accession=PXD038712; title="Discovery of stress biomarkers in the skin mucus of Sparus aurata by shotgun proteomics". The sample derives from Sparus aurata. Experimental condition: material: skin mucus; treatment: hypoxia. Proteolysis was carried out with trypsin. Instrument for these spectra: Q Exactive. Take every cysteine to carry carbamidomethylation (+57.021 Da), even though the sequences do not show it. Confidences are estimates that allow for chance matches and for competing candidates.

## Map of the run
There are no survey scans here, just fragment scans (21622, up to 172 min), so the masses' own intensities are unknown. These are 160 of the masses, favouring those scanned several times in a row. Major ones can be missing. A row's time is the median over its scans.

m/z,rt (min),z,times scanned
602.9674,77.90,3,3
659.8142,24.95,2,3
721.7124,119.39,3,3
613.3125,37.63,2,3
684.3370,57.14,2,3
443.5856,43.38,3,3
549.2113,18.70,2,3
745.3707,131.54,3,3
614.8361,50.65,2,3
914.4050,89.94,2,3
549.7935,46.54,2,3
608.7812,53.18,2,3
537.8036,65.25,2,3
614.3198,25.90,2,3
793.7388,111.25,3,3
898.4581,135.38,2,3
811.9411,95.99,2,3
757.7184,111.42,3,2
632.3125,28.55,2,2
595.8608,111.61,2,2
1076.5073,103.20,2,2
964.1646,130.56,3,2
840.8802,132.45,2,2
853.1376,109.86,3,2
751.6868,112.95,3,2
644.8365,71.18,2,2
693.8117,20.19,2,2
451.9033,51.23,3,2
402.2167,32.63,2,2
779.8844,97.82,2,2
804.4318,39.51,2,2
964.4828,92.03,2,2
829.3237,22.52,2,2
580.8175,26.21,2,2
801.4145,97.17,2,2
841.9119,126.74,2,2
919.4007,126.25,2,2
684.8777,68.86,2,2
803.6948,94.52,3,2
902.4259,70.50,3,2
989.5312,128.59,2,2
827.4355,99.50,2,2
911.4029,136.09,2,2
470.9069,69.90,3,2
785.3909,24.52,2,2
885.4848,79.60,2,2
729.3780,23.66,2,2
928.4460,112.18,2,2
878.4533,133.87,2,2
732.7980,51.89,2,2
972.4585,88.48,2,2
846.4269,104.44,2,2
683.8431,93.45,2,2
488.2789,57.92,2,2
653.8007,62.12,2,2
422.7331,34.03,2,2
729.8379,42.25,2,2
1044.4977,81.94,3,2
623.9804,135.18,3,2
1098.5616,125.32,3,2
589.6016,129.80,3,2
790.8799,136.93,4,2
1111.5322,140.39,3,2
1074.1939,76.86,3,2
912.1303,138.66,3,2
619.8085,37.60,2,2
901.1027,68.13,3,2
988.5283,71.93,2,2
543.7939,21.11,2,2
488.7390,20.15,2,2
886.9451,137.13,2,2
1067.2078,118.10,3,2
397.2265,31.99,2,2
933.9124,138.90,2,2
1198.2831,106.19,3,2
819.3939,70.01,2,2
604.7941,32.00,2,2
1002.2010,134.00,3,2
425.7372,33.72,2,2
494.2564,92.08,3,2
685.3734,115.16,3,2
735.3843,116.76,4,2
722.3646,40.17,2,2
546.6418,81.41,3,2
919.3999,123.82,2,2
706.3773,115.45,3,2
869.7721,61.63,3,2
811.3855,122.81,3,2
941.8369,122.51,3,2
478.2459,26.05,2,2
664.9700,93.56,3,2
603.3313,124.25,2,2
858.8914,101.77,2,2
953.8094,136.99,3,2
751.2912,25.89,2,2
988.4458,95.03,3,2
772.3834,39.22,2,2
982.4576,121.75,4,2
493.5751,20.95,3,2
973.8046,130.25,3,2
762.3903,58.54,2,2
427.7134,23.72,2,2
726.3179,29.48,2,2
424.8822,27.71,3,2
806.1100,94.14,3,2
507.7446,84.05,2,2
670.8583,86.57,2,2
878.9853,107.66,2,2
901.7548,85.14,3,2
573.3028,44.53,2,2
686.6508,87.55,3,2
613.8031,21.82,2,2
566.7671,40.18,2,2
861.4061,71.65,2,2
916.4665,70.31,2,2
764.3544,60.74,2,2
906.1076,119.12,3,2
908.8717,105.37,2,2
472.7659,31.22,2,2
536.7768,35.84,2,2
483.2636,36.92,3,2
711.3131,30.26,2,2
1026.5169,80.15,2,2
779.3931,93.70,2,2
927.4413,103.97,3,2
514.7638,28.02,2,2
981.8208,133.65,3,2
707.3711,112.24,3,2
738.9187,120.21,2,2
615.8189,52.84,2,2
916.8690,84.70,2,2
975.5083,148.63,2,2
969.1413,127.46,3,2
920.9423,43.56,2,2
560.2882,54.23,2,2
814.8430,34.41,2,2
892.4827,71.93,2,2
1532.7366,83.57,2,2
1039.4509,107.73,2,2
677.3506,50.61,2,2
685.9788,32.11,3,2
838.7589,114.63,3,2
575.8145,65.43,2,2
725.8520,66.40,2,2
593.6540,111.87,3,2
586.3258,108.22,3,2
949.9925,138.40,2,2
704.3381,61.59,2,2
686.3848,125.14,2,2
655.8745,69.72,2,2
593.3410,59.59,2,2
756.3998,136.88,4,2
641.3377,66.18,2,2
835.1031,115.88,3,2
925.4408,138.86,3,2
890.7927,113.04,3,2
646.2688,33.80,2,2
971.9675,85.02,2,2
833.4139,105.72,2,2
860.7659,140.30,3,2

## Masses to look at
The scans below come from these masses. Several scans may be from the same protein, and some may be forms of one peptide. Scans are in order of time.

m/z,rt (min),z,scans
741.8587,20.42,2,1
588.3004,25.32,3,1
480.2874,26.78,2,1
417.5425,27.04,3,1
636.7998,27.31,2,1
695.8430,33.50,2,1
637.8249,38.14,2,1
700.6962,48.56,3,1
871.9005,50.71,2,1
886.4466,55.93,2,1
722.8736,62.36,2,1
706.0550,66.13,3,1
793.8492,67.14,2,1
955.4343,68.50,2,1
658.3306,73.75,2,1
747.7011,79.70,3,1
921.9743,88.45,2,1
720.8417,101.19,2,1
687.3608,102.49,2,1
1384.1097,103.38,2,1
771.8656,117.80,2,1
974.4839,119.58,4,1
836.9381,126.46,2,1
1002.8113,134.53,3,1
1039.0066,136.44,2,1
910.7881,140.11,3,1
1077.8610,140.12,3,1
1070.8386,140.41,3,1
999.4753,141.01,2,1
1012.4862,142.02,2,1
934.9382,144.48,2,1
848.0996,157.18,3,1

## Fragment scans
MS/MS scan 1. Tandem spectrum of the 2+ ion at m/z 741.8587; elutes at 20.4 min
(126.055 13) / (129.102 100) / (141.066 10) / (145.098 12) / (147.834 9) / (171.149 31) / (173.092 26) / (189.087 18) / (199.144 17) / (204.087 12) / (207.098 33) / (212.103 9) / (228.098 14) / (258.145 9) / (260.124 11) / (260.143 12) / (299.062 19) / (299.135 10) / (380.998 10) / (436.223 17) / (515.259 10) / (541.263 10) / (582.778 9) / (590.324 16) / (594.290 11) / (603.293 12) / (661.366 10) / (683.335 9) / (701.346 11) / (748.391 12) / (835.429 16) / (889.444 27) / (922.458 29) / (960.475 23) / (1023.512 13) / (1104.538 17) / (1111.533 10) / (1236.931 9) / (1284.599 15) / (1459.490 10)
Fragment assignments: 207.098 = y2 +TS | 260.143 = b2 +KM | 515.259 = b5 +PAS | 889.444 = b9 | 960.475 = b10 +A | 1104.538 = b12 +SG | 603.293 = b13²⁺ +T | 189.087 = y2-H2O | 260.124 = y3-H2O | 436.223 = b9-H2O²⁺ | 594.290 = b13-H2O²⁺
Suggested sequence: KMPASTTTAASGTATS
Est. probability: 0.90
Also possible: nothing close
From: Eukaryotic translation initiation factor 3 subunit L (EIF3L, A0A671XI04)

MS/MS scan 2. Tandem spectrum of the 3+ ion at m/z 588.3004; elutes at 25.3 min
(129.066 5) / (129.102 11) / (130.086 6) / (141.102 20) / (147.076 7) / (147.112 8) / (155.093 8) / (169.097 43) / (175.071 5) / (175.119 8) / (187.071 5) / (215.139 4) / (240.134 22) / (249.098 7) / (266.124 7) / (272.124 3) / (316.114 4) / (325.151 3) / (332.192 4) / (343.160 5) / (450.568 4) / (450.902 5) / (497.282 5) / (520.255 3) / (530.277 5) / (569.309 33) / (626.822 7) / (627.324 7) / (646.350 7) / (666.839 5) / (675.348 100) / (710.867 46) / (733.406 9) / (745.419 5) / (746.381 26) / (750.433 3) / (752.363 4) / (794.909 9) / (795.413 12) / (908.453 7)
Fragment assignments: 175.119 = y1 +R | 497.282 = y5 | 750.433 = y7 +PR | 569.309 = y11²⁺ | 626.822 = y12²⁺ +D | 675.348 = y13²⁺ +P | 710.867 = y14²⁺ +A | 746.381 = y15²⁺ +A | 794.909 = y16²⁺ +P | 530.277 = y16³⁺ | 175.071 = b2 +SS | 272.124 = b3 +P | 343.160 = b4 +A | 733.406 = y7-NH3 | 666.839 = y13-NH3²⁺ | 325.151 = b4-H2O | 147.076 = a2 | 141.102 = internal PA-CO | 169.097 = internal PA | 240.134 = internal PAA | 627.324 = y12²⁺ iso1 | 795.413 = y16²⁺ iso1
Suggested sequence: SSPAAPDSNSVPRPAPGR
Est. probability: 0.99
Also possible: nothing close
From: PDZ and LIM domain 5b (PDLIM5, A0A671XU18)

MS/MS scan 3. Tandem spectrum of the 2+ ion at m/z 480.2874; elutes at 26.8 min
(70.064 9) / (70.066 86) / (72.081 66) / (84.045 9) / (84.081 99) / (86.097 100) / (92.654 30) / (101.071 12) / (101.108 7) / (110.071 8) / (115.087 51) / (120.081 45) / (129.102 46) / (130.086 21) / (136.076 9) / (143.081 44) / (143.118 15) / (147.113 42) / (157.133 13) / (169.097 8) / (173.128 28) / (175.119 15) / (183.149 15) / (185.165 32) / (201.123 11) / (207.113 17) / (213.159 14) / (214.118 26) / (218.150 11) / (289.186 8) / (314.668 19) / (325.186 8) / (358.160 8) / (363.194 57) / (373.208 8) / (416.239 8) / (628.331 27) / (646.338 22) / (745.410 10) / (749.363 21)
Fragment assignments: no assignments
Suggested sequence: none found

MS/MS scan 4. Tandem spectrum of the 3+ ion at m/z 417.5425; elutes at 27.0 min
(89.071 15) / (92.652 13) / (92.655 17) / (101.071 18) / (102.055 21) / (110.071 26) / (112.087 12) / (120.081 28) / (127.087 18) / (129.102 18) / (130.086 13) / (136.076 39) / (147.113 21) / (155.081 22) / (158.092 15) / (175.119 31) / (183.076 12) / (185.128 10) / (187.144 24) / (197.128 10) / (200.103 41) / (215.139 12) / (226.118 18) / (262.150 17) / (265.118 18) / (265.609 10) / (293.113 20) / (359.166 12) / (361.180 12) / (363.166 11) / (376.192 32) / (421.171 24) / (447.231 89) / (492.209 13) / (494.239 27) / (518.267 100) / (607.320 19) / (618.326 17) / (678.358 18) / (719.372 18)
Fragment assignments: 175.119 = y1 +R | 262.150 = y2 +S | 376.192 = y3 +N | 447.231 = y4 +A | 518.267 = y5 +A | 200.103 = b2 +AQ | 363.166 = b3 +Y | 492.209 = b4 +E | 158.092 = y1-NH3 | 359.166 = y3-NH3 | 183.076 = b2-NH3 | 185.128 = internal IA | 265.118 = internal YE-CO | 293.113 = internal YE | 421.171 = internal QYE | 101.071 = imm. Q | 102.055 = imm. E | 112.087 = imm. R-NH3 | 136.076 = imm. Y
Suggested sequence: AQYEQIAANSR
Est. probability: 0.99
Also possible: nothing close
From: Keratin 5 (LOC115584555, A0A671UA90) (or a close relative)

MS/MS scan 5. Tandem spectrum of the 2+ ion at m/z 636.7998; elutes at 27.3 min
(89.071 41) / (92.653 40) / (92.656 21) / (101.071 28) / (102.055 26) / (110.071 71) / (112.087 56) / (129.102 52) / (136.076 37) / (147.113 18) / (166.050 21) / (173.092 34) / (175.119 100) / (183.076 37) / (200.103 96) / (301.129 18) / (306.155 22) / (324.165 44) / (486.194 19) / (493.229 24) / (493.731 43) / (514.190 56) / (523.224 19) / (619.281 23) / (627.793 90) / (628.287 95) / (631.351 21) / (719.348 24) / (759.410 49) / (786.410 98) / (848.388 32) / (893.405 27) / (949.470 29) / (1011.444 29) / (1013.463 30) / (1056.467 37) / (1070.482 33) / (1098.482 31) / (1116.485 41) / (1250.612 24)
Against scan 4, this peptide measures about 21.98 Da heavier. The peaks in common include that scan's b2 and y1. Shifted by that mass: scan 4's b4 to 514.190.
Fragment assignments: 175.119 = y1 +R | 631.351 = y6 | 759.410 = y7 +Q | 200.103 = b2 +AQ | 514.190 = b4 +YE[+21.9819] | 1011.444 = b9 | 1098.482 = b10 +S | 893.405 = y8-NH3 | 1056.467 = y9-NH3 | 183.076 = b2-NH3 | 486.194 = a4 | 1070.482 = a10 | 627.793 = prec-H2O²⁺ | 628.287 = prec-NH3²⁺ | 101.071 = imm. Q | 112.087 = imm. R-NH3 | 136.076 = imm. Y
Suggested sequence: AQYEQIAANSR + a sodium ion in place of a proton (+21.982 Da) (site open)
Est. probability: 0.90
Also possible: nothing close
From: Keratin 5 (LOC115584555, A0A671UA90) (or a close relative)

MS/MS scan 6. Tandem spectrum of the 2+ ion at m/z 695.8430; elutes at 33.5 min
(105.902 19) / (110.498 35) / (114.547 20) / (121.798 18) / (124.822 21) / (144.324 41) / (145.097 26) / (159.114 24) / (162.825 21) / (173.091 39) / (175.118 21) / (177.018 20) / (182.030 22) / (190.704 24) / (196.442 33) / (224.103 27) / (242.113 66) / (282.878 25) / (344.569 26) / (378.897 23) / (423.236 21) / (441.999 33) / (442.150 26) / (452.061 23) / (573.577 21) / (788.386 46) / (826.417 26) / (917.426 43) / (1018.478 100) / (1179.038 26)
Fragment assignments: 175.118 = y1 +R | 788.386 = y6 | 917.426 = y7 +E | 1018.478 = y8 +T | 173.091 = b2 +AT | 242.113 = b3-H2O | 145.097 = a2
Suggested sequence: ATSLTEENEQLR
Est. probability: 0.90
Also possible: nothing close
From: WD repeat-containing protein 91 (WDR91, A0A671VCJ1)

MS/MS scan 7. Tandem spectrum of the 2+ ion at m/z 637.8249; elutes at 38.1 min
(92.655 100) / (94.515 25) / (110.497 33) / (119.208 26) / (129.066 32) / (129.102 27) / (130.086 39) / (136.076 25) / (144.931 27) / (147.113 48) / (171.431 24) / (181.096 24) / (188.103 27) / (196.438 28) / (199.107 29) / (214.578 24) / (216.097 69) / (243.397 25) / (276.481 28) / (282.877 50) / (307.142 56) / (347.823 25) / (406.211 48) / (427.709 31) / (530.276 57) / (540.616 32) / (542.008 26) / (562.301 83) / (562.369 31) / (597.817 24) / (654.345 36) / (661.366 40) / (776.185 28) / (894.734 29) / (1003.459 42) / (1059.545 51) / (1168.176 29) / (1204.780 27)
Fragment assignments: 147.113 = y1 +K | 307.142 = y2 +C | 406.211 = y3 +V | 562.301 = y5 +GV | 661.366 = y6 +V | 1059.545 = y10 | 530.276 = y10²⁺ | 216.097 = b2 +TN | 129.102 = y1-H2O | 130.086 = y1-NH3 | 188.103 = a2
Suggested sequence: TNPTEAVGVVCK
Est. probability: 0.99
Also possible: nothing close
From: UDP-N-acetylhexosamine pyrophosphorylase (UAP1, A0A671W0J6)

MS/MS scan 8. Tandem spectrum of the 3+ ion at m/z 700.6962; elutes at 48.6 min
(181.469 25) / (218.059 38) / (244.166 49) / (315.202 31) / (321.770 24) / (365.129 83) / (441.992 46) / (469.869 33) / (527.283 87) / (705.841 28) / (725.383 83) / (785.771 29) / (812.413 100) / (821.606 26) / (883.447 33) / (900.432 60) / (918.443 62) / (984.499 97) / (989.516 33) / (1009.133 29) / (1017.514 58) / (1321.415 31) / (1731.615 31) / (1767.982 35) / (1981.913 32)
Fragment assignments: 244.166 = y2 +PK | 315.202 = y3 +A | 527.283 = y5 +PD | 725.383 = y7 +PT | 812.413 = y8 +S | 883.447 = y9 +A | 984.499 = y10 +T | 918.443 = b10 | 1017.514 = b11 +V | 900.432 = b10-H2O | 989.516 = a11
Suggested sequence: TARPFGGGSSVVTASPTPDAPK
Est. probability: 0.90
Also possible: nothing close
From: PDZ and LIM domain 5b (PDLIM5, A0A671XU18)

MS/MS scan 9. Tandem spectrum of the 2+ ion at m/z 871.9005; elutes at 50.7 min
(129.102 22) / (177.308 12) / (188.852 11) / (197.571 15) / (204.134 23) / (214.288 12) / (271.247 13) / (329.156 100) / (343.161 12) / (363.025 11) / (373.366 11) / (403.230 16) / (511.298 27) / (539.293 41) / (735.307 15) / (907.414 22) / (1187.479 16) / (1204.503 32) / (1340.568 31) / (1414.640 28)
Fragment assignments: 204.134 = y2 +GK | 403.230 = y4 +AQ | 735.307 = y7 +GCD | 1204.503 = y11 | 1414.640 = y13 +PI | 329.156 = b3 +RGD | 539.293 = b5 +PI | 1340.568 = b12 | 129.102 = y1-H2O | 1187.479 = y11-NH3 | 511.298 = a5
Suggested sequence: RGDPIPEGWGCDAQGK
Est. probability: 0.90
Also possible: nothing close
From: Uncharacterized oxidoreductase YjmC-like (LOC115587339, A0A671UD72)

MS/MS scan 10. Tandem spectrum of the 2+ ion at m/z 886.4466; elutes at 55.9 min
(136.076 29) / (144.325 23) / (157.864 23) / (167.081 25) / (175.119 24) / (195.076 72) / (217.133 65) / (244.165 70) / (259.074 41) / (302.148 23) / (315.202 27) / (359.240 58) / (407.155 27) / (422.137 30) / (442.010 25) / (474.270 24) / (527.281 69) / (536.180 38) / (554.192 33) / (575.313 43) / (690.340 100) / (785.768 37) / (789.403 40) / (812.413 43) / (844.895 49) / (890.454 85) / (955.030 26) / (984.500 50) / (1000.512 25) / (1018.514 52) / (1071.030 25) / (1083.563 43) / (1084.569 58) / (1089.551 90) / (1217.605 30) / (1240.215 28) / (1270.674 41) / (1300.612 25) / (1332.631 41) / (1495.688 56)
Against scan 8, the neutral mass is about 328.19 Da lighter. The peaks in common include that scan's y2, y3, y5, y8 and y10.
Fragment assignments: 244.165 = y2 +PK | 315.202 = y3 +A | 527.281 = y5 +PD | 812.413 = y8 +SPT | 984.500 = y10 +TA | 1083.563 = y11 +V | 302.148 = b3 +PFG | 217.133 = a2 | 1084.569 = y11 iso1
Suggested sequence: PFGGGSSVVTASPTPDAPK
Est. probability: 0.90
Also possible: nothing close
From: PDZ and LIM domain 5b (PDLIM5, A0A671XU18)

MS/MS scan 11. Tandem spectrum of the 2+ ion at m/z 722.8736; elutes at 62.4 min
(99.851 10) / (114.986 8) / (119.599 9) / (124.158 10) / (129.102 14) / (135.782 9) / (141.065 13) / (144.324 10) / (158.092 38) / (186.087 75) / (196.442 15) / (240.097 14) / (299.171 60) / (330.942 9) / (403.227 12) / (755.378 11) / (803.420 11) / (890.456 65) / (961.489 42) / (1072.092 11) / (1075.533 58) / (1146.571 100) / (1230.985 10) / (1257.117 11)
Fragment assignments: 403.227 = y3 +VER | 803.420 = y7 | 890.456 = y8 +S | 961.489 = y9 +A | 1075.533 = y10 +N | 1146.571 = y11 +A | 186.087 = b2 +NA | 299.171 = b3 +I | 158.092 = a2
Suggested sequence: NAIANASSLAEVER
Est. probability: 0.99
Also possible: nothing close
From: Small nuclear ribonucleoprotein polypeptide A' (SNRPA1, A0A671UBW3)

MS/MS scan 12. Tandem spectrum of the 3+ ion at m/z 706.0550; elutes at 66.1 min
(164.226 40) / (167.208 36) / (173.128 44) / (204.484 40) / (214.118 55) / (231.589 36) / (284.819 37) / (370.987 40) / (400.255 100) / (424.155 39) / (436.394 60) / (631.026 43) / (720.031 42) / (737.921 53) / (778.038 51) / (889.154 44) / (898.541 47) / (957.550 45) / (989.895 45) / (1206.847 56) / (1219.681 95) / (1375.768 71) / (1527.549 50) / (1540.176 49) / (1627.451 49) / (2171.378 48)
Fragment assignments: 400.255 = y4 | 898.541 = y8 | 1219.681 = y11 +GYT | 1375.768 = y13 +GV | 737.921 = y14²⁺ +V | 214.118 = b2 +VN
Suggested sequence: VNNNSLVGVGYTQTLRPGVK
Est. probability: 0.90
Also possible: nothing close
From: Non-selective voltage-gated ion channel VDAC2 (VDAC2, A0A671X7H7)

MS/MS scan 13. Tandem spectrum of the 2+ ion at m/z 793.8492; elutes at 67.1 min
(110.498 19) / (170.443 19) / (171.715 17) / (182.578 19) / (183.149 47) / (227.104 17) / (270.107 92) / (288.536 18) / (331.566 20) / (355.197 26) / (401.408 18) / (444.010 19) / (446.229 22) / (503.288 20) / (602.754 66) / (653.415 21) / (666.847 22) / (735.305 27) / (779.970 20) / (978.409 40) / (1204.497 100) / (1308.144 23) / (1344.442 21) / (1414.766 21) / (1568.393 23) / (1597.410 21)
Fragment assignments: 735.305 = y7 | 978.409 = y9 +GW | 1204.497 = y11 +PE | 602.754 = y11²⁺ | 270.107 = b3 +GDP | 227.104 = internal PE
Suggested sequence: GDPIPEGWGCDAQGK
Est. probability: 0.90
Also possible: nothing close
From: Uncharacterized oxidoreductase YjmC-like (LOC115587339, A0A671UD72)

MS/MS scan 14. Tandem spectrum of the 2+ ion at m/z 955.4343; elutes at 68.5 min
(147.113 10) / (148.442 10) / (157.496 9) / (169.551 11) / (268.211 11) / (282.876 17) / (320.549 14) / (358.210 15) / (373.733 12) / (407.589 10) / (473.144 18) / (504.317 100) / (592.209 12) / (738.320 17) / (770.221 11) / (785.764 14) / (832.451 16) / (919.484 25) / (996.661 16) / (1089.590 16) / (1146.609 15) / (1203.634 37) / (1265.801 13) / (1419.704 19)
Fragment assignments: 147.113 = y1 +K | 504.317 = y4 +PFI | 832.451 = y7 +AEQ | 919.484 = y8 +S | 1089.590 = y10 +GL | 1146.609 = y11 +G | 1203.634 = y12 +G | 1419.704 = y14 +SE | 473.144 = b5-H2O | 358.210 = internal PFI
Suggested sequence: SCGGESEGGGLSAEQPFIK
Est. probability: 0.90
Also possible: nothing close
From: WD repeat-containing protein 91 (WDR91, A0A671VCJ1)

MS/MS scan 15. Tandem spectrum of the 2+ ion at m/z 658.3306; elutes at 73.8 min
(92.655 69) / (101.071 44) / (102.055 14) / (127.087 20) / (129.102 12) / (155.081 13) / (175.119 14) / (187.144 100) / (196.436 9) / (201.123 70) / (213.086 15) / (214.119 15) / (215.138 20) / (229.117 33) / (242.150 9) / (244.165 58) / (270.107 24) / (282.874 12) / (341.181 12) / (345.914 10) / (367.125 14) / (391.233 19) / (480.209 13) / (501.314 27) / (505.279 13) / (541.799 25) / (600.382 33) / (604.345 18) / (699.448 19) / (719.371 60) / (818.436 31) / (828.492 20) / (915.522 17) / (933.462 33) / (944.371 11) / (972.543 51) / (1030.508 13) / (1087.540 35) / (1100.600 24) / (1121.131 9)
Fragment assignments: 244.165 = y2 +PK | 391.233 = y3 +F | 505.279 = y4 +N | 604.345 = y5 +V | 719.371 = y6 +D | 818.436 = y7 +V | 933.462 = y8 +D | 1030.508 = y9 +P | 1087.540 = y10 +G | 229.117 = b2 +VE | 129.102 = y1-H2O | 480.209 = b5-H2O | 201.123 = a2 | 270.107 = internal GPD | 102.055 = imm. E
Suggested sequence: VEGPDVDVNFPK
Est. probability: 0.99
Also possible: nothing close
From: AHNAK nucleoprotein (AHNAK, A0A671VWS5)
Further peaks fit a co-eluting peptide: TLQGSEVVNVLR, charge 2, m/z 657.87; its peaks: 175.119 = y1 | 215.138 = b2 | 501.314 = y4 | 600.382 = y5 | 699.448 = y6 | 828.492 = y7 | 915.522 = y8 | 972.543 = y9 | 1100.600 = y10

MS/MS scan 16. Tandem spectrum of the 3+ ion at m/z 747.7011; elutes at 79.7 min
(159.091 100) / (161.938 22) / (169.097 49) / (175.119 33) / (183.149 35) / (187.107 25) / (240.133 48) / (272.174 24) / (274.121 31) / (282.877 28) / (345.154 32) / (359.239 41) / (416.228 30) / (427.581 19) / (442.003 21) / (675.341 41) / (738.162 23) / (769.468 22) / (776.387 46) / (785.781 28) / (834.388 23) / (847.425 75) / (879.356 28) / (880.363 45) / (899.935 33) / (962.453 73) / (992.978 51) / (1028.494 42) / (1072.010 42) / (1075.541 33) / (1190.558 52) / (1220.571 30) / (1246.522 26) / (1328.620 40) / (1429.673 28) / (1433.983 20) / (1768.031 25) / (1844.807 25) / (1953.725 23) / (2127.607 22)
Fragment assignments: 175.119 = y1 +R | 359.239 = y3 +LA | 675.341 = y6 +SND | 776.387 = y7 +T | 847.425 = y8 +A | 962.453 = y9 +D | 1075.541 = y10 +I | 1190.558 = y11 +D | 187.107 = b2 +VS | 834.388 = y15-NH3²⁺ | 169.097 = b2-H2O | 240.133 = b3-H2O | 345.154 = internal SAW | 159.091 = imm. W
Suggested sequence: VSAWLQQTHDIDATSNDLAR
Est. probability: 0.90
Also possible: nothing close
From: Oxysterol-binding protein (LOC115575913, A0A671TYZ2)

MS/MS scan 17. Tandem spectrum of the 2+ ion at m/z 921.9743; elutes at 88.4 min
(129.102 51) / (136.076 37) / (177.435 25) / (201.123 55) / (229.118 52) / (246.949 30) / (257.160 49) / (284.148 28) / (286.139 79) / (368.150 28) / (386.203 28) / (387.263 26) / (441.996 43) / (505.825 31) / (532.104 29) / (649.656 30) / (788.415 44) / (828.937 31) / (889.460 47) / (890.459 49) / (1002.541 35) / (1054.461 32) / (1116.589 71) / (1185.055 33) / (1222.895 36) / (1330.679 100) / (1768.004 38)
Fragment assignments: 788.415 = y7 | 889.460 = y8 +T | 1002.541 = y9 +L | 1116.589 = y10 +N | 1330.679 = y12 +DV | 229.118 = b2 +VE | 286.139 = b3 +G | 129.102 = y1-H2O | 201.123 = a2 | 890.459 = y8 iso1
Suggested sequence: VEGAGVDVNLTEANIDVK
Est. probability: 0.90
Also possible: nothing close
From: AHNAK nucleoprotein (AHNAK, A0A671VWS5)

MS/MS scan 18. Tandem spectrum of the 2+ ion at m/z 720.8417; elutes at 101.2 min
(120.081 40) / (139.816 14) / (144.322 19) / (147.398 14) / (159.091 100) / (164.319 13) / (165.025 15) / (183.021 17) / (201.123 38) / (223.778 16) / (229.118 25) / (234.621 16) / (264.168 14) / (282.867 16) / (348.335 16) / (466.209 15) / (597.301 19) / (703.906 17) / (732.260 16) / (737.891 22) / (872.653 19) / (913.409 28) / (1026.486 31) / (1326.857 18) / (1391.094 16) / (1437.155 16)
Fragment assignments: 597.301 = y4 | 913.409 = y7 +SND | 1026.486 = y8 +L | 229.118 = b2 +EV | 201.123 = a2 | 159.091 = imm. W
Suggested sequence: EVWLSNDTYWK
Est. probability: 0.90
Also possible: nothing close
From: Oxysterol-binding protein (LOC115575913, A0A671TYZ2)

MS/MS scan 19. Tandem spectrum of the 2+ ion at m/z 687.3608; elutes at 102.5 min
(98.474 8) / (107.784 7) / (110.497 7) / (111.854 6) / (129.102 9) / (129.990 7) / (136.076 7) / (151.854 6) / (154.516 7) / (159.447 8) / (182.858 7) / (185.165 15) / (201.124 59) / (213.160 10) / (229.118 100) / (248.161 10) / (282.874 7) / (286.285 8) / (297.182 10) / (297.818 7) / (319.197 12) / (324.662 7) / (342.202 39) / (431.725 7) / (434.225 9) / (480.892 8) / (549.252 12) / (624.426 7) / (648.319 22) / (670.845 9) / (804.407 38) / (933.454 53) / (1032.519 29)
Fragment assignments: 248.161 = y2 +TK | 319.197 = y3 +A | 434.225 = y4 +D | 549.252 = y5 +D | 648.319 = y6 +V | 324.662 = y6²⁺ | 804.407 = y8 +GV | 933.454 = y9 +E | 1032.519 = y10 +V | 229.118 = b2 +DL | 342.202 = b3 +L | 129.102 = y1-H2O | 201.124 = a2 | 185.165 = internal LV-CO | 213.160 = internal LV
Suggested sequence: DLLVEGVVDDATK
Est. probability: 0.99
Also possible: nothing close
From: Serpin B6 (LOC115569722, A0A671Z2S3)

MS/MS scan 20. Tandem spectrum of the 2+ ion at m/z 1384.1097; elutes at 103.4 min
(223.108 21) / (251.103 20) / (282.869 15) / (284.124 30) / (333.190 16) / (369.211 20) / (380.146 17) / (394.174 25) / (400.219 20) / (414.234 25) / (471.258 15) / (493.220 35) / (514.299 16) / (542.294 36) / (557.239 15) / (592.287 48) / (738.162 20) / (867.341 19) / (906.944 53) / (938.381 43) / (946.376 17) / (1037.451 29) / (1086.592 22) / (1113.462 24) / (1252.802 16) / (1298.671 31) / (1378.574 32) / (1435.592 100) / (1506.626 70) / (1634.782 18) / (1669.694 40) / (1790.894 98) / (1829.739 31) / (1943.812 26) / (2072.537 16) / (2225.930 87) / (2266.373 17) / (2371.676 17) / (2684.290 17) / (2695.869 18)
Fragment assignments: 333.190 = y3 +TGR | 493.220 = y4 +C | 592.287 = y5 +V | 867.341 = y7 +CD | 938.381 = y8 +A | 1037.451 = y9 +V | 1378.574 = y12 +PED | 1435.592 = y13 +G | 1506.626 = y14 +A | 1669.694 = y15 +Y | 1829.739 = y16 +C | 2225.930 = y20 | 1113.462 = y20²⁺ | 400.219 = b4 | 471.258 = b5 +A | 542.294 = b6 +A | 514.299 = a6 | 284.124 = internal PAD | 557.239 = internal PADLC
Suggested sequence: TGLQAAPADLCYAGPEDVACDVCTGR
Est. probability: 0.99
Also possible: nothing close
From: Tripartite motif-containing protein 16-like (LOC115581352, A0A671U8V9)

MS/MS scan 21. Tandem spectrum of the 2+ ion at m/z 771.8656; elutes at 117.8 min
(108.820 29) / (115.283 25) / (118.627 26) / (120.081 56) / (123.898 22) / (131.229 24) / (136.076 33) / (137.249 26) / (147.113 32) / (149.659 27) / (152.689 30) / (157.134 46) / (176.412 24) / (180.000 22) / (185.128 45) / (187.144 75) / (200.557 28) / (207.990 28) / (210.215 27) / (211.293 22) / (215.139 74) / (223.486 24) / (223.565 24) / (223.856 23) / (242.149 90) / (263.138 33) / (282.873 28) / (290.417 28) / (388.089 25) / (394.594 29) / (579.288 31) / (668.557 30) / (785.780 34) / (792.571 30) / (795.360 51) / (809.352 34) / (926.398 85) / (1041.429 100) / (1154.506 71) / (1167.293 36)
Fragment assignments: 579.288 = y4 | 795.360 = y6 +SE | 926.398 = y7 +M | 1041.429 = y8 +D | 1154.506 = y9 +L | 185.128 = b2 +LA | 242.149 = b3 +G | 157.134 = a2 | 120.081 = imm. F
Suggested sequence: LAGFLDMSEQEFR
Est. probability: 0.99
Also possible: nothing close
From: Eukaryotic translation initiation factor 3 subunit L (EIF3L, A0A671XI04)

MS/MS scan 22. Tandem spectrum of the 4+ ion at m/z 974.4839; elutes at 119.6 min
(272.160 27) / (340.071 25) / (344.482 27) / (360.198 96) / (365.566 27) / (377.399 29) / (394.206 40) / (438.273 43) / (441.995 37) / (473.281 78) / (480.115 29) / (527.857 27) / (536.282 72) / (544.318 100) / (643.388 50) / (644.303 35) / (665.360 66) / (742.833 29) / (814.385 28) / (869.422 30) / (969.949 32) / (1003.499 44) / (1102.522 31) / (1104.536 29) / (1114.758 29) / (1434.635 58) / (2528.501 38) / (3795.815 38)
Fragment assignments: 360.198 = y3 +GQR | 473.281 = y4 +L | 544.318 = y5 +A | 643.388 = y6 +V | 1003.499 = y9 +ACE | 3795.815 = y35 | 272.160 = b3 +VTA | 665.360 = b7 | 394.206 = internal PAPQ | 438.273 = internal PINL | 536.282 = internal PQPNV
Suggested sequence: VTAPAPQPNVPQPSVYNTPINLYSNDNACEVALGQR
Est. probability: 0.60
Also possible: something unlisted (prob. 0.40)
From: PDZ and LIM domain 5b (PDLIM5, A0A671XU18), if the peptide is right

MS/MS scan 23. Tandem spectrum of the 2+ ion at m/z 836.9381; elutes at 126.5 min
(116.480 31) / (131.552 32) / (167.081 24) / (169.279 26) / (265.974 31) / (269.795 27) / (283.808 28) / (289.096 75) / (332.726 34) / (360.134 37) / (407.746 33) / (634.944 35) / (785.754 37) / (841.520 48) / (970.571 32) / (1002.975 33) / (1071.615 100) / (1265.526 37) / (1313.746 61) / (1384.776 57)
Fragment assignments: 841.520 = y7 | 970.571 = y8 +E | 1071.615 = y9 +T | 1313.746 = y11 +EL | 1384.776 = y12 +A | 289.096 = b2 +CQ | 360.134 = b3 +A
Suggested sequence: CQAELTELAQLIQR
Est. probability: 0.90
Also possible: nothing close
From: Oxysterol-binding protein (LOC115575913, A0A671TYZ2)

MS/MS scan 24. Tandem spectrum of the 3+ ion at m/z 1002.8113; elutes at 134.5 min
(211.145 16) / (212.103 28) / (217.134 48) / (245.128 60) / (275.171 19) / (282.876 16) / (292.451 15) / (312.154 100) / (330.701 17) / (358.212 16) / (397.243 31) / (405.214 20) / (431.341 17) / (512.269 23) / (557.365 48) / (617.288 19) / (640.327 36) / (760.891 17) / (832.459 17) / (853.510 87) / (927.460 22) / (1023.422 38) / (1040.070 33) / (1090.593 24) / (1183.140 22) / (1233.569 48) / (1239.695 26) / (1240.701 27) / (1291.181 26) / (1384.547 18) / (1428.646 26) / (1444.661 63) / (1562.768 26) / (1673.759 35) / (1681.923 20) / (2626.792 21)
Fragment assignments: 275.171 = y2 +QK | 1023.422 = y8 | 1233.569 = y10 +PI | 617.288 = y10²⁺ | 1444.661 = y12 +PN | 245.128 = b2 +PF | 358.212 = b3 +I | 1562.768 = b14 | 217.134 = a2
Suggested sequence: PFINPITGHVEEPMPNPIEEMTEEQK
Est. probability: 0.60
Also possible: something unlisted (prob. 0.40)
From: Synembryn (RIC8B, A0A671XRK8), if the peptide is right

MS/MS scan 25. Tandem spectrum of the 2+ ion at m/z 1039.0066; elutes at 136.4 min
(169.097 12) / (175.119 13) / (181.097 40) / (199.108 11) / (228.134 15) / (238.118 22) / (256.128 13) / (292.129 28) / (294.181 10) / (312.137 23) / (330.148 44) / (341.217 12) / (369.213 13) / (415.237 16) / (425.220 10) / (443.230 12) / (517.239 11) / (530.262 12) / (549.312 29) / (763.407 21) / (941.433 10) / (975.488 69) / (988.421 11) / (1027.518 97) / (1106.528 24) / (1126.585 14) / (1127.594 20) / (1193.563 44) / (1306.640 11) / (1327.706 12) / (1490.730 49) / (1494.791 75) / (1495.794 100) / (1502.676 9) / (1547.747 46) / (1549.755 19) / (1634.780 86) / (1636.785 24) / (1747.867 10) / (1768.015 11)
Fragment assignments: 175.119 = y1 +R | 549.312 = y4 +FNL | 763.407 = y6 +VD | 975.488 = y8 +PD | 1106.528 = y9 +M | 1193.563 = y10 +S | 1306.640 = y11 +L | 1490.730 = y13 +PS | 1547.747 = y14 +G | 1634.780 = y15 +S | 1747.867 = y16 +I | 330.148 = b3 +MPT | 443.230 = b4 +I | 530.262 = b5 +S | 312.137 = b3-H2O | 425.220 = b4-H2O | 415.237 = a4 | 181.097 = internal PT-H2O | 199.108 = internal PT | 228.134 = internal NL
Suggested sequence: MPTISGPSLSMPDVDFNLR
Est. probability: 0.99
Also possible: nothing close
From: AHNAK nucleoprotein (AHNAK, A0A671VWS5)
Further peaks fit a co-eluting peptide: YQPQGSEGASVQVTSVPASLVPYSLSFSAR, charge 3, m/z 1038.19; its peaks: 292.129 = b2 | 517.239 = b4 | 1027.518 = y9 | 1126.585 = y10 | 1494.791 = y14

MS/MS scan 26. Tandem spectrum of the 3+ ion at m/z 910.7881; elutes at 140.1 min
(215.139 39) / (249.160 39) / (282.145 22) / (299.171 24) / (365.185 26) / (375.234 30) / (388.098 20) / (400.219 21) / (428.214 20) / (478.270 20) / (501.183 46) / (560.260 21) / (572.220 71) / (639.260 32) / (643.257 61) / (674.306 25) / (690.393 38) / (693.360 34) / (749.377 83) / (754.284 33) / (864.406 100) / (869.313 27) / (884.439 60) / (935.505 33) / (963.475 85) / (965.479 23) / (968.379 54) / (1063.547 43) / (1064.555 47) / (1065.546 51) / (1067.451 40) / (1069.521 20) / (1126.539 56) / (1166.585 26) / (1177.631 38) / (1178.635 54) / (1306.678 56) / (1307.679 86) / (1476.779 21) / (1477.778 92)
Fragment assignments: 375.234 = y3 +VTR | 749.377 = y7 | 864.406 = y8 +D | 963.475 = y9 +V | 1126.539 = y10 +Y | 215.139 = b2 +TL
Suggested sequence: TLSLNEVYLIDSGAQYVDGTTDVTR
Est. probability: 0.90
Also possible: nothing close
From: Xaa-Pro aminopeptidase 1 (XPNPEP1, A0A671WIK1)
Further peaks fit a co-eluting peptide: TLQGLEIELQSQLSMK, charge 2, m/z 909.49; its peaks: 365.185 = y3 | 400.219 = b4 | 478.270 = y4 | 693.360 = y6 | 1063.547 = y9

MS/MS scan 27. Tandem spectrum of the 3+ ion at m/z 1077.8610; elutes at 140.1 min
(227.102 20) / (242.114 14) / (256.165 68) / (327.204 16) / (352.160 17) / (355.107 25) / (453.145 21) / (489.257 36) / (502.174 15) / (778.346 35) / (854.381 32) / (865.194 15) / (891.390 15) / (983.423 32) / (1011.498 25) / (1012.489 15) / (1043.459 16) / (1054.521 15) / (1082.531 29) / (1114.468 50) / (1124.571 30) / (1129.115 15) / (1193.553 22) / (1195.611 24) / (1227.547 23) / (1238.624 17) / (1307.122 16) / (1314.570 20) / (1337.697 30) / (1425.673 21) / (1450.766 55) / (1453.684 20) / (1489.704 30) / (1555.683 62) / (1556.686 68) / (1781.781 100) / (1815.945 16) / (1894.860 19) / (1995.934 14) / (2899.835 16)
Fragment assignments: 489.257 = y3 +QWR | 854.381 = y6 +SYD | 983.423 = y7 +E | 1114.468 = y8 +M | 1227.547 = y9 +L | 1314.570 = y10 +S | 1555.683 = y13 +PGS | 778.346 = y13²⁺ | 1781.781 = y15 +PE | 891.390 = y15²⁺ | 1894.860 = y16 +I | 256.165 = b3 +AAL | 327.204 = b4 +A | 1238.624 = b13 | 1337.697 = b14 +V | 1450.766 = b15 +I | 227.102 = internal PE | 242.114 = internal PGS | 352.160 = internal VDH | 1556.686 = y13 iso1
Suggested sequence: AALAGGTTMIVDHVIPEPGSSLMESYDQWR
Est. probability: 0.90
Also possible: nothing close
From: Dihydropyrimidinase like 3 (dpysl3, A0A671Y1D7)

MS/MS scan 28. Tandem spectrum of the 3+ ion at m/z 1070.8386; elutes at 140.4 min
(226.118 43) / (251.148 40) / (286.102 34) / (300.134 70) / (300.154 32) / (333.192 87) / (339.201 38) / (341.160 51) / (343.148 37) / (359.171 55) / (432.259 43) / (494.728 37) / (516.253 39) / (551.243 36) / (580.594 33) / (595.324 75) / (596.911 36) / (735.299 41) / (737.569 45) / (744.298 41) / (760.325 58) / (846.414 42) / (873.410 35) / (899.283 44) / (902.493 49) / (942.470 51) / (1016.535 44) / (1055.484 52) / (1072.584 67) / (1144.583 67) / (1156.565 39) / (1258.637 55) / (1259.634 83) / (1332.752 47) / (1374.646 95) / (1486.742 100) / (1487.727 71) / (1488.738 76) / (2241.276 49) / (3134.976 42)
Fragment assignments: 333.192 = y2 +WK | 432.259 = y3 +V | 595.324 = y4 +Y | 902.493 = y7 +GHI | 1016.535 = y8 +N | 1144.583 = y10 +GA | 1258.637 = y11 +N | 1486.742 = y13 +LD | 359.171 = b3 +NPF | 760.325 = b7 | 873.410 = b8 +L | 1374.646 = y24-NH3²⁺ | 341.160 = b3-H2O | 300.154 = internal DAL | 1259.634 = y11 iso1
Suggested sequence: NPFSQDALQSSECFILDNGANGHIYVWK
Est. probability: 0.90
Also possible: nothing close
From: Gelsolin (GSN, A0A671U3D8)

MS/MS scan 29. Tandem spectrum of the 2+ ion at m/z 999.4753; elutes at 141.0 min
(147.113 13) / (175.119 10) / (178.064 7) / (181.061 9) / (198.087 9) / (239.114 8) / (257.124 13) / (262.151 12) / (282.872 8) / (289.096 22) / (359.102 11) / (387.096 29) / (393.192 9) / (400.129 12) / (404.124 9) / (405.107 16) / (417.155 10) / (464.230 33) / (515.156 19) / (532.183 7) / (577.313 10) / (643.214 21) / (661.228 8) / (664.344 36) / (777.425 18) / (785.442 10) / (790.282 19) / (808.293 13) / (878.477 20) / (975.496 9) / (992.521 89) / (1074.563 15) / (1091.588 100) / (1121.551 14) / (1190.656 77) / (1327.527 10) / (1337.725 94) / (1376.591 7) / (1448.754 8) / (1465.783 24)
Fragment assignments: 175.119 = y1 +R | 262.151 = y2 +S | 393.192 = y3 +M | 464.230 = y4 +A | 577.313 = y5 +L | 664.344 = y6 +S | 777.425 = y7 +L | 878.477 = y8 +T | 992.521 = y9 +N | 1091.588 = y10 +V | 1190.656 = y11 +V | 1337.725 = y12 +F | 1465.783 = y13 +Q | 405.107 = b3 +EDC | 661.228 = b5 +QQ | 808.293 = b6 +F | 975.496 = y9-NH3 | 1074.563 = y10-NH3 | 1448.754 = y13-NH3 | 387.096 = b3-H2O | 515.156 = b4-H2O | 643.214 = b5-H2O | 790.282 = b6-H2O | 257.124 = internal QQ | 289.096 = internal CQ | 404.124 = internal DCQ | 417.155 = internal CQQ | 532.183 = internal DCQQ
Suggested sequence: EDCQQFVVNTLSLAMSR
Est. probability: 0.99
Also possible: nothing close
From: Proteasome subunit beta (PSMB9, A0A671XE06)

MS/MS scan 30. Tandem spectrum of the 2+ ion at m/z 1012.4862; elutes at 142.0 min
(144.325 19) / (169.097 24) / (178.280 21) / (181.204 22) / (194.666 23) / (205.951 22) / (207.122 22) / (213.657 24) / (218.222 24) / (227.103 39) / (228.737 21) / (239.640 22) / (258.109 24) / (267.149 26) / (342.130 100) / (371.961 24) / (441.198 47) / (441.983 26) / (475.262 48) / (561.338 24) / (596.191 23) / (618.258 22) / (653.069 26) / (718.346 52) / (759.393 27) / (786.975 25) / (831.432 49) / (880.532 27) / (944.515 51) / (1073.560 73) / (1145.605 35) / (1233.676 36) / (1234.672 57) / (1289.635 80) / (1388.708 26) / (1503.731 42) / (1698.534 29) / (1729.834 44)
Fragment assignments: 475.262 = y4 | 718.346 = y6 +QD | 831.432 = y7 +I | 944.515 = y8 +L | 1073.560 = y9 +E | 1289.635 = y11 +SE | 1388.708 = y12 +V | 1503.731 = y13 +D | 1729.834 = y15 +PE | 618.258 = b5-H2O | 267.149 = a2 | 342.130 = internal PED | 441.198 = internal PEDV
Suggested sequence: FFPEDVSEELIQDATQR
Est. probability: 0.99
Also possible: nothing close
From: Moesin a (MSN, A0A671WQX7)

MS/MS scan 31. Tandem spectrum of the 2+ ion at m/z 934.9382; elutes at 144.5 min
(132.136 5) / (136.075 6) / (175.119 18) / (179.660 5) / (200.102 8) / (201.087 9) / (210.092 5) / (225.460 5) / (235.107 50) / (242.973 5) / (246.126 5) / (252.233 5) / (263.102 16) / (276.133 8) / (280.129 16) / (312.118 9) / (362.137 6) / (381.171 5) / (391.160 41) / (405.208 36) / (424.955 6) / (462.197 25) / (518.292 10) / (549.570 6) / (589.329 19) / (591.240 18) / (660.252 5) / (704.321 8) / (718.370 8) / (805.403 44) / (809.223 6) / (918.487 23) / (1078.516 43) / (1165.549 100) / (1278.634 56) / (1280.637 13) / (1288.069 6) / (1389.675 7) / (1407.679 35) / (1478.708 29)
Fragment assignments: 175.119 = y1 +R | 405.208 = y3 +TE | 518.292 = y4 +I | 589.329 = y5 +A | 718.370 = y6 +E | 805.403 = y7 +S | 918.487 = y8 +L | 1078.516 = y9 +C | 1165.549 = y10 +S | 1278.634 = y11 +L | 1407.679 = y12 +E | 1478.708 = y13 +A | 263.102 = b2 +DF | 391.160 = b3 +Q | 462.197 = b4 +A | 591.240 = b5 +E | 704.321 = b6 +L | 1389.675 = y12-H2O | 235.107 = a2 | 200.102 = internal QA | 201.087 = internal AE | 276.133 = internal FQ
Suggested sequence: DFQAELSCLSEAITER
Est. probability: 0.99
Also possible: nothing close
From: Uncharacterized protein (LOC115573999, A0A671WVG5)

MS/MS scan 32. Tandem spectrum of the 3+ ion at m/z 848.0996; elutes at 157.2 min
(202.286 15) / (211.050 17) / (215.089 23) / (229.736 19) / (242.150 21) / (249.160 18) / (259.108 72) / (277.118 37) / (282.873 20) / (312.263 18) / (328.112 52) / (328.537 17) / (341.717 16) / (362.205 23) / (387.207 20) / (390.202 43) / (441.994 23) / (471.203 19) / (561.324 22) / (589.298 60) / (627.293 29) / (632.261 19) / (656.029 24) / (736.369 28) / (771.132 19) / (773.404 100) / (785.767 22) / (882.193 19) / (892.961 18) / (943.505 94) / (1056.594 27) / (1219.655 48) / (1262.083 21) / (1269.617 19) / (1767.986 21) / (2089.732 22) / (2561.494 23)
Fragment assignments: 561.324 = y5 | 773.404 = y7 +PD | 387.207 = y7²⁺ | 943.505 = y9 +GL | 1056.594 = y10 +L | 1219.655 = y11 +Y | 277.118 = b2 +[+42.0106]-SF | 390.202 = b3 +I | 589.298 = b5 +QA | 736.369 = b6 +F | 259.108 = b2-H2O | 362.205 = a3 | 242.150 = internal IQ | 328.112 = internal PDD
Suggested sequence: [+42.0106]-SFIQAFMQQTVYLGLPDDSVLK
Est. probability: 0.90
Also possible: nothing close
From: Annexin (ANXA1, A0A671W6F6)

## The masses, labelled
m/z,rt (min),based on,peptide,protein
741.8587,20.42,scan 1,KMPASTTTAASGTATS,EIF3L
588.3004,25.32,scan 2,SSPAAPDSNSVPRPAPGR,PDLIM5
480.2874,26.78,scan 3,unlabelled,-
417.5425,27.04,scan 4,AQYEQIAANSR,Keratin 5 (A0A671UA90) (or a close relative)
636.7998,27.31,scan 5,"AQYEQIAANSR and a sodium ion in place of a proton (+21.982 Da), position not fixed by the fragments",Keratin 5 (A0A671UA90) (or a close relative)
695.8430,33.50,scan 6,ATSLTEENEQLR,WDR91
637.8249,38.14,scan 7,TNPTEAVGVVCK,UAP1
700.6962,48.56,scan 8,TARPFGGGSSVVTASPTPDAPK,PDLIM5
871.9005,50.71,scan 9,RGDPIPEGWGCDAQGK,Uncharacterized oxidoreductase YjmC-like (A0A671UD72)
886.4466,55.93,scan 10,PFGGGSSVVTASPTPDAPK,PDLIM5
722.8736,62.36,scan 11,NAIANASSLAEVER,SNRPA1
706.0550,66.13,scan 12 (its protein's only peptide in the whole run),VNNNSLVGVGYTQTLRPGVK,VDAC2 (rests on one peptide)
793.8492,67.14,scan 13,GDPIPEGWGCDAQGK,Uncharacterized oxidoreductase YjmC-like (A0A671UD72)
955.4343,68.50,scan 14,SCGGESEGGGLSAEQPFIK,WDR91
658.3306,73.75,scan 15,VEGPDVDVNFPK,AHNAK
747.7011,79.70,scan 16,VSAWLQQTHDIDATSNDLAR,Oxysterol-binding protein (A0A671TYZ2)
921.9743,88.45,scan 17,VEGAGVDVNLTEANIDVK,AHNAK
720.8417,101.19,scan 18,EVWLSNDTYWK,Oxysterol-binding protein (A0A671TYZ2)
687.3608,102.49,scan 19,DLLVEGVVDDATK,Serpin B6 (A0A671Z2S3)
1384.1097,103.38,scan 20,TGLQAAPADLCYAGPEDVACDVCTGR,Tripartite motif-containing protein 16-like (A0A671U8V9)
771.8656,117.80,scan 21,LAGFLDMSEQEFR,EIF3L
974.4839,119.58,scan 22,VTAPAPQPNVPQPSVYNTPINLYSNDNACEVALGQR (uncertain),"PDLIM5, if the peptide is right"
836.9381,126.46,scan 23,CQAELTELAQLIQR,Oxysterol-binding protein (A0A671TYZ2)
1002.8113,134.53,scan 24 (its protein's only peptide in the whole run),PFINPITGHVEEPMPNPIEEMTEEQK (uncertain),"RIC8B, if the peptide is right (rests on one peptide)"
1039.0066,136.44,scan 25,MPTISGPSLSMPDVDFNLR,AHNAK
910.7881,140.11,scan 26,TLSLNEVYLIDSGAQYVDGTTDVTR,XPNPEP1
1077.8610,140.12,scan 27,AALAGGTTMIVDHVIPEPGSSLMESYDQWR,dpysl3
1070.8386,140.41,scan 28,NPFSQDALQSSECFILDNGANGHIYVWK,GSN
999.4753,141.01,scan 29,EDCQQFVVNTLSLAMSR,PSMB9
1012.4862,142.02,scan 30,FFPEDVSEELIQDATQR,MSN
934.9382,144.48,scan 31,DFQAELSCLSEAITER,Uncharacterized protein (A0A671WVG5)
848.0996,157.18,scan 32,[+42.0106]-SFIQAFMQQTVYLGLPDDSVLK,ANXA1

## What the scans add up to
- Scans 1 and 21: 2 peptides of Eukaryotic translation initiation factor 3 subunit L (EIF3L, A0A671XI04). These scans cover residues 436-448 and 520-535 of its 536 residues.
- Scans 2, 8 and 10: 3 peptides of PDZ and LIM domain 5b (PDLIM5, A0A671XU18). These scans cover residues 130-151 and 179-196 of its 628 residues. Scan 22 may belong here too.
- Scans 6 and 14: 2 peptides of WD repeat-containing protein 91 (WDR91, A0A671VCJ1). These scans cover residues 185-196 and 370-388 of its 732 residues.
- Scans 9 and 13: 2 peptides of Uncharacterized oxidoreductase YjmC-like (LOC115587339, A0A671UD72). These scans cover residues 194-209 of its 362 residues.
- Scans 15, 17 and 25: 3 peptides of AHNAK nucleoprotein (AHNAK, A0A671VWS5). These scans cover residues 1758-1775, 2829-2840 and 5224-5242 of its 6582 residues.
- Scans 16, 18 and 23: 3 peptides of Oxysterol-binding protein (LOC115575913, A0A671TYZ2). These scans cover residues 248-281 and 870-880 of its 896 residues.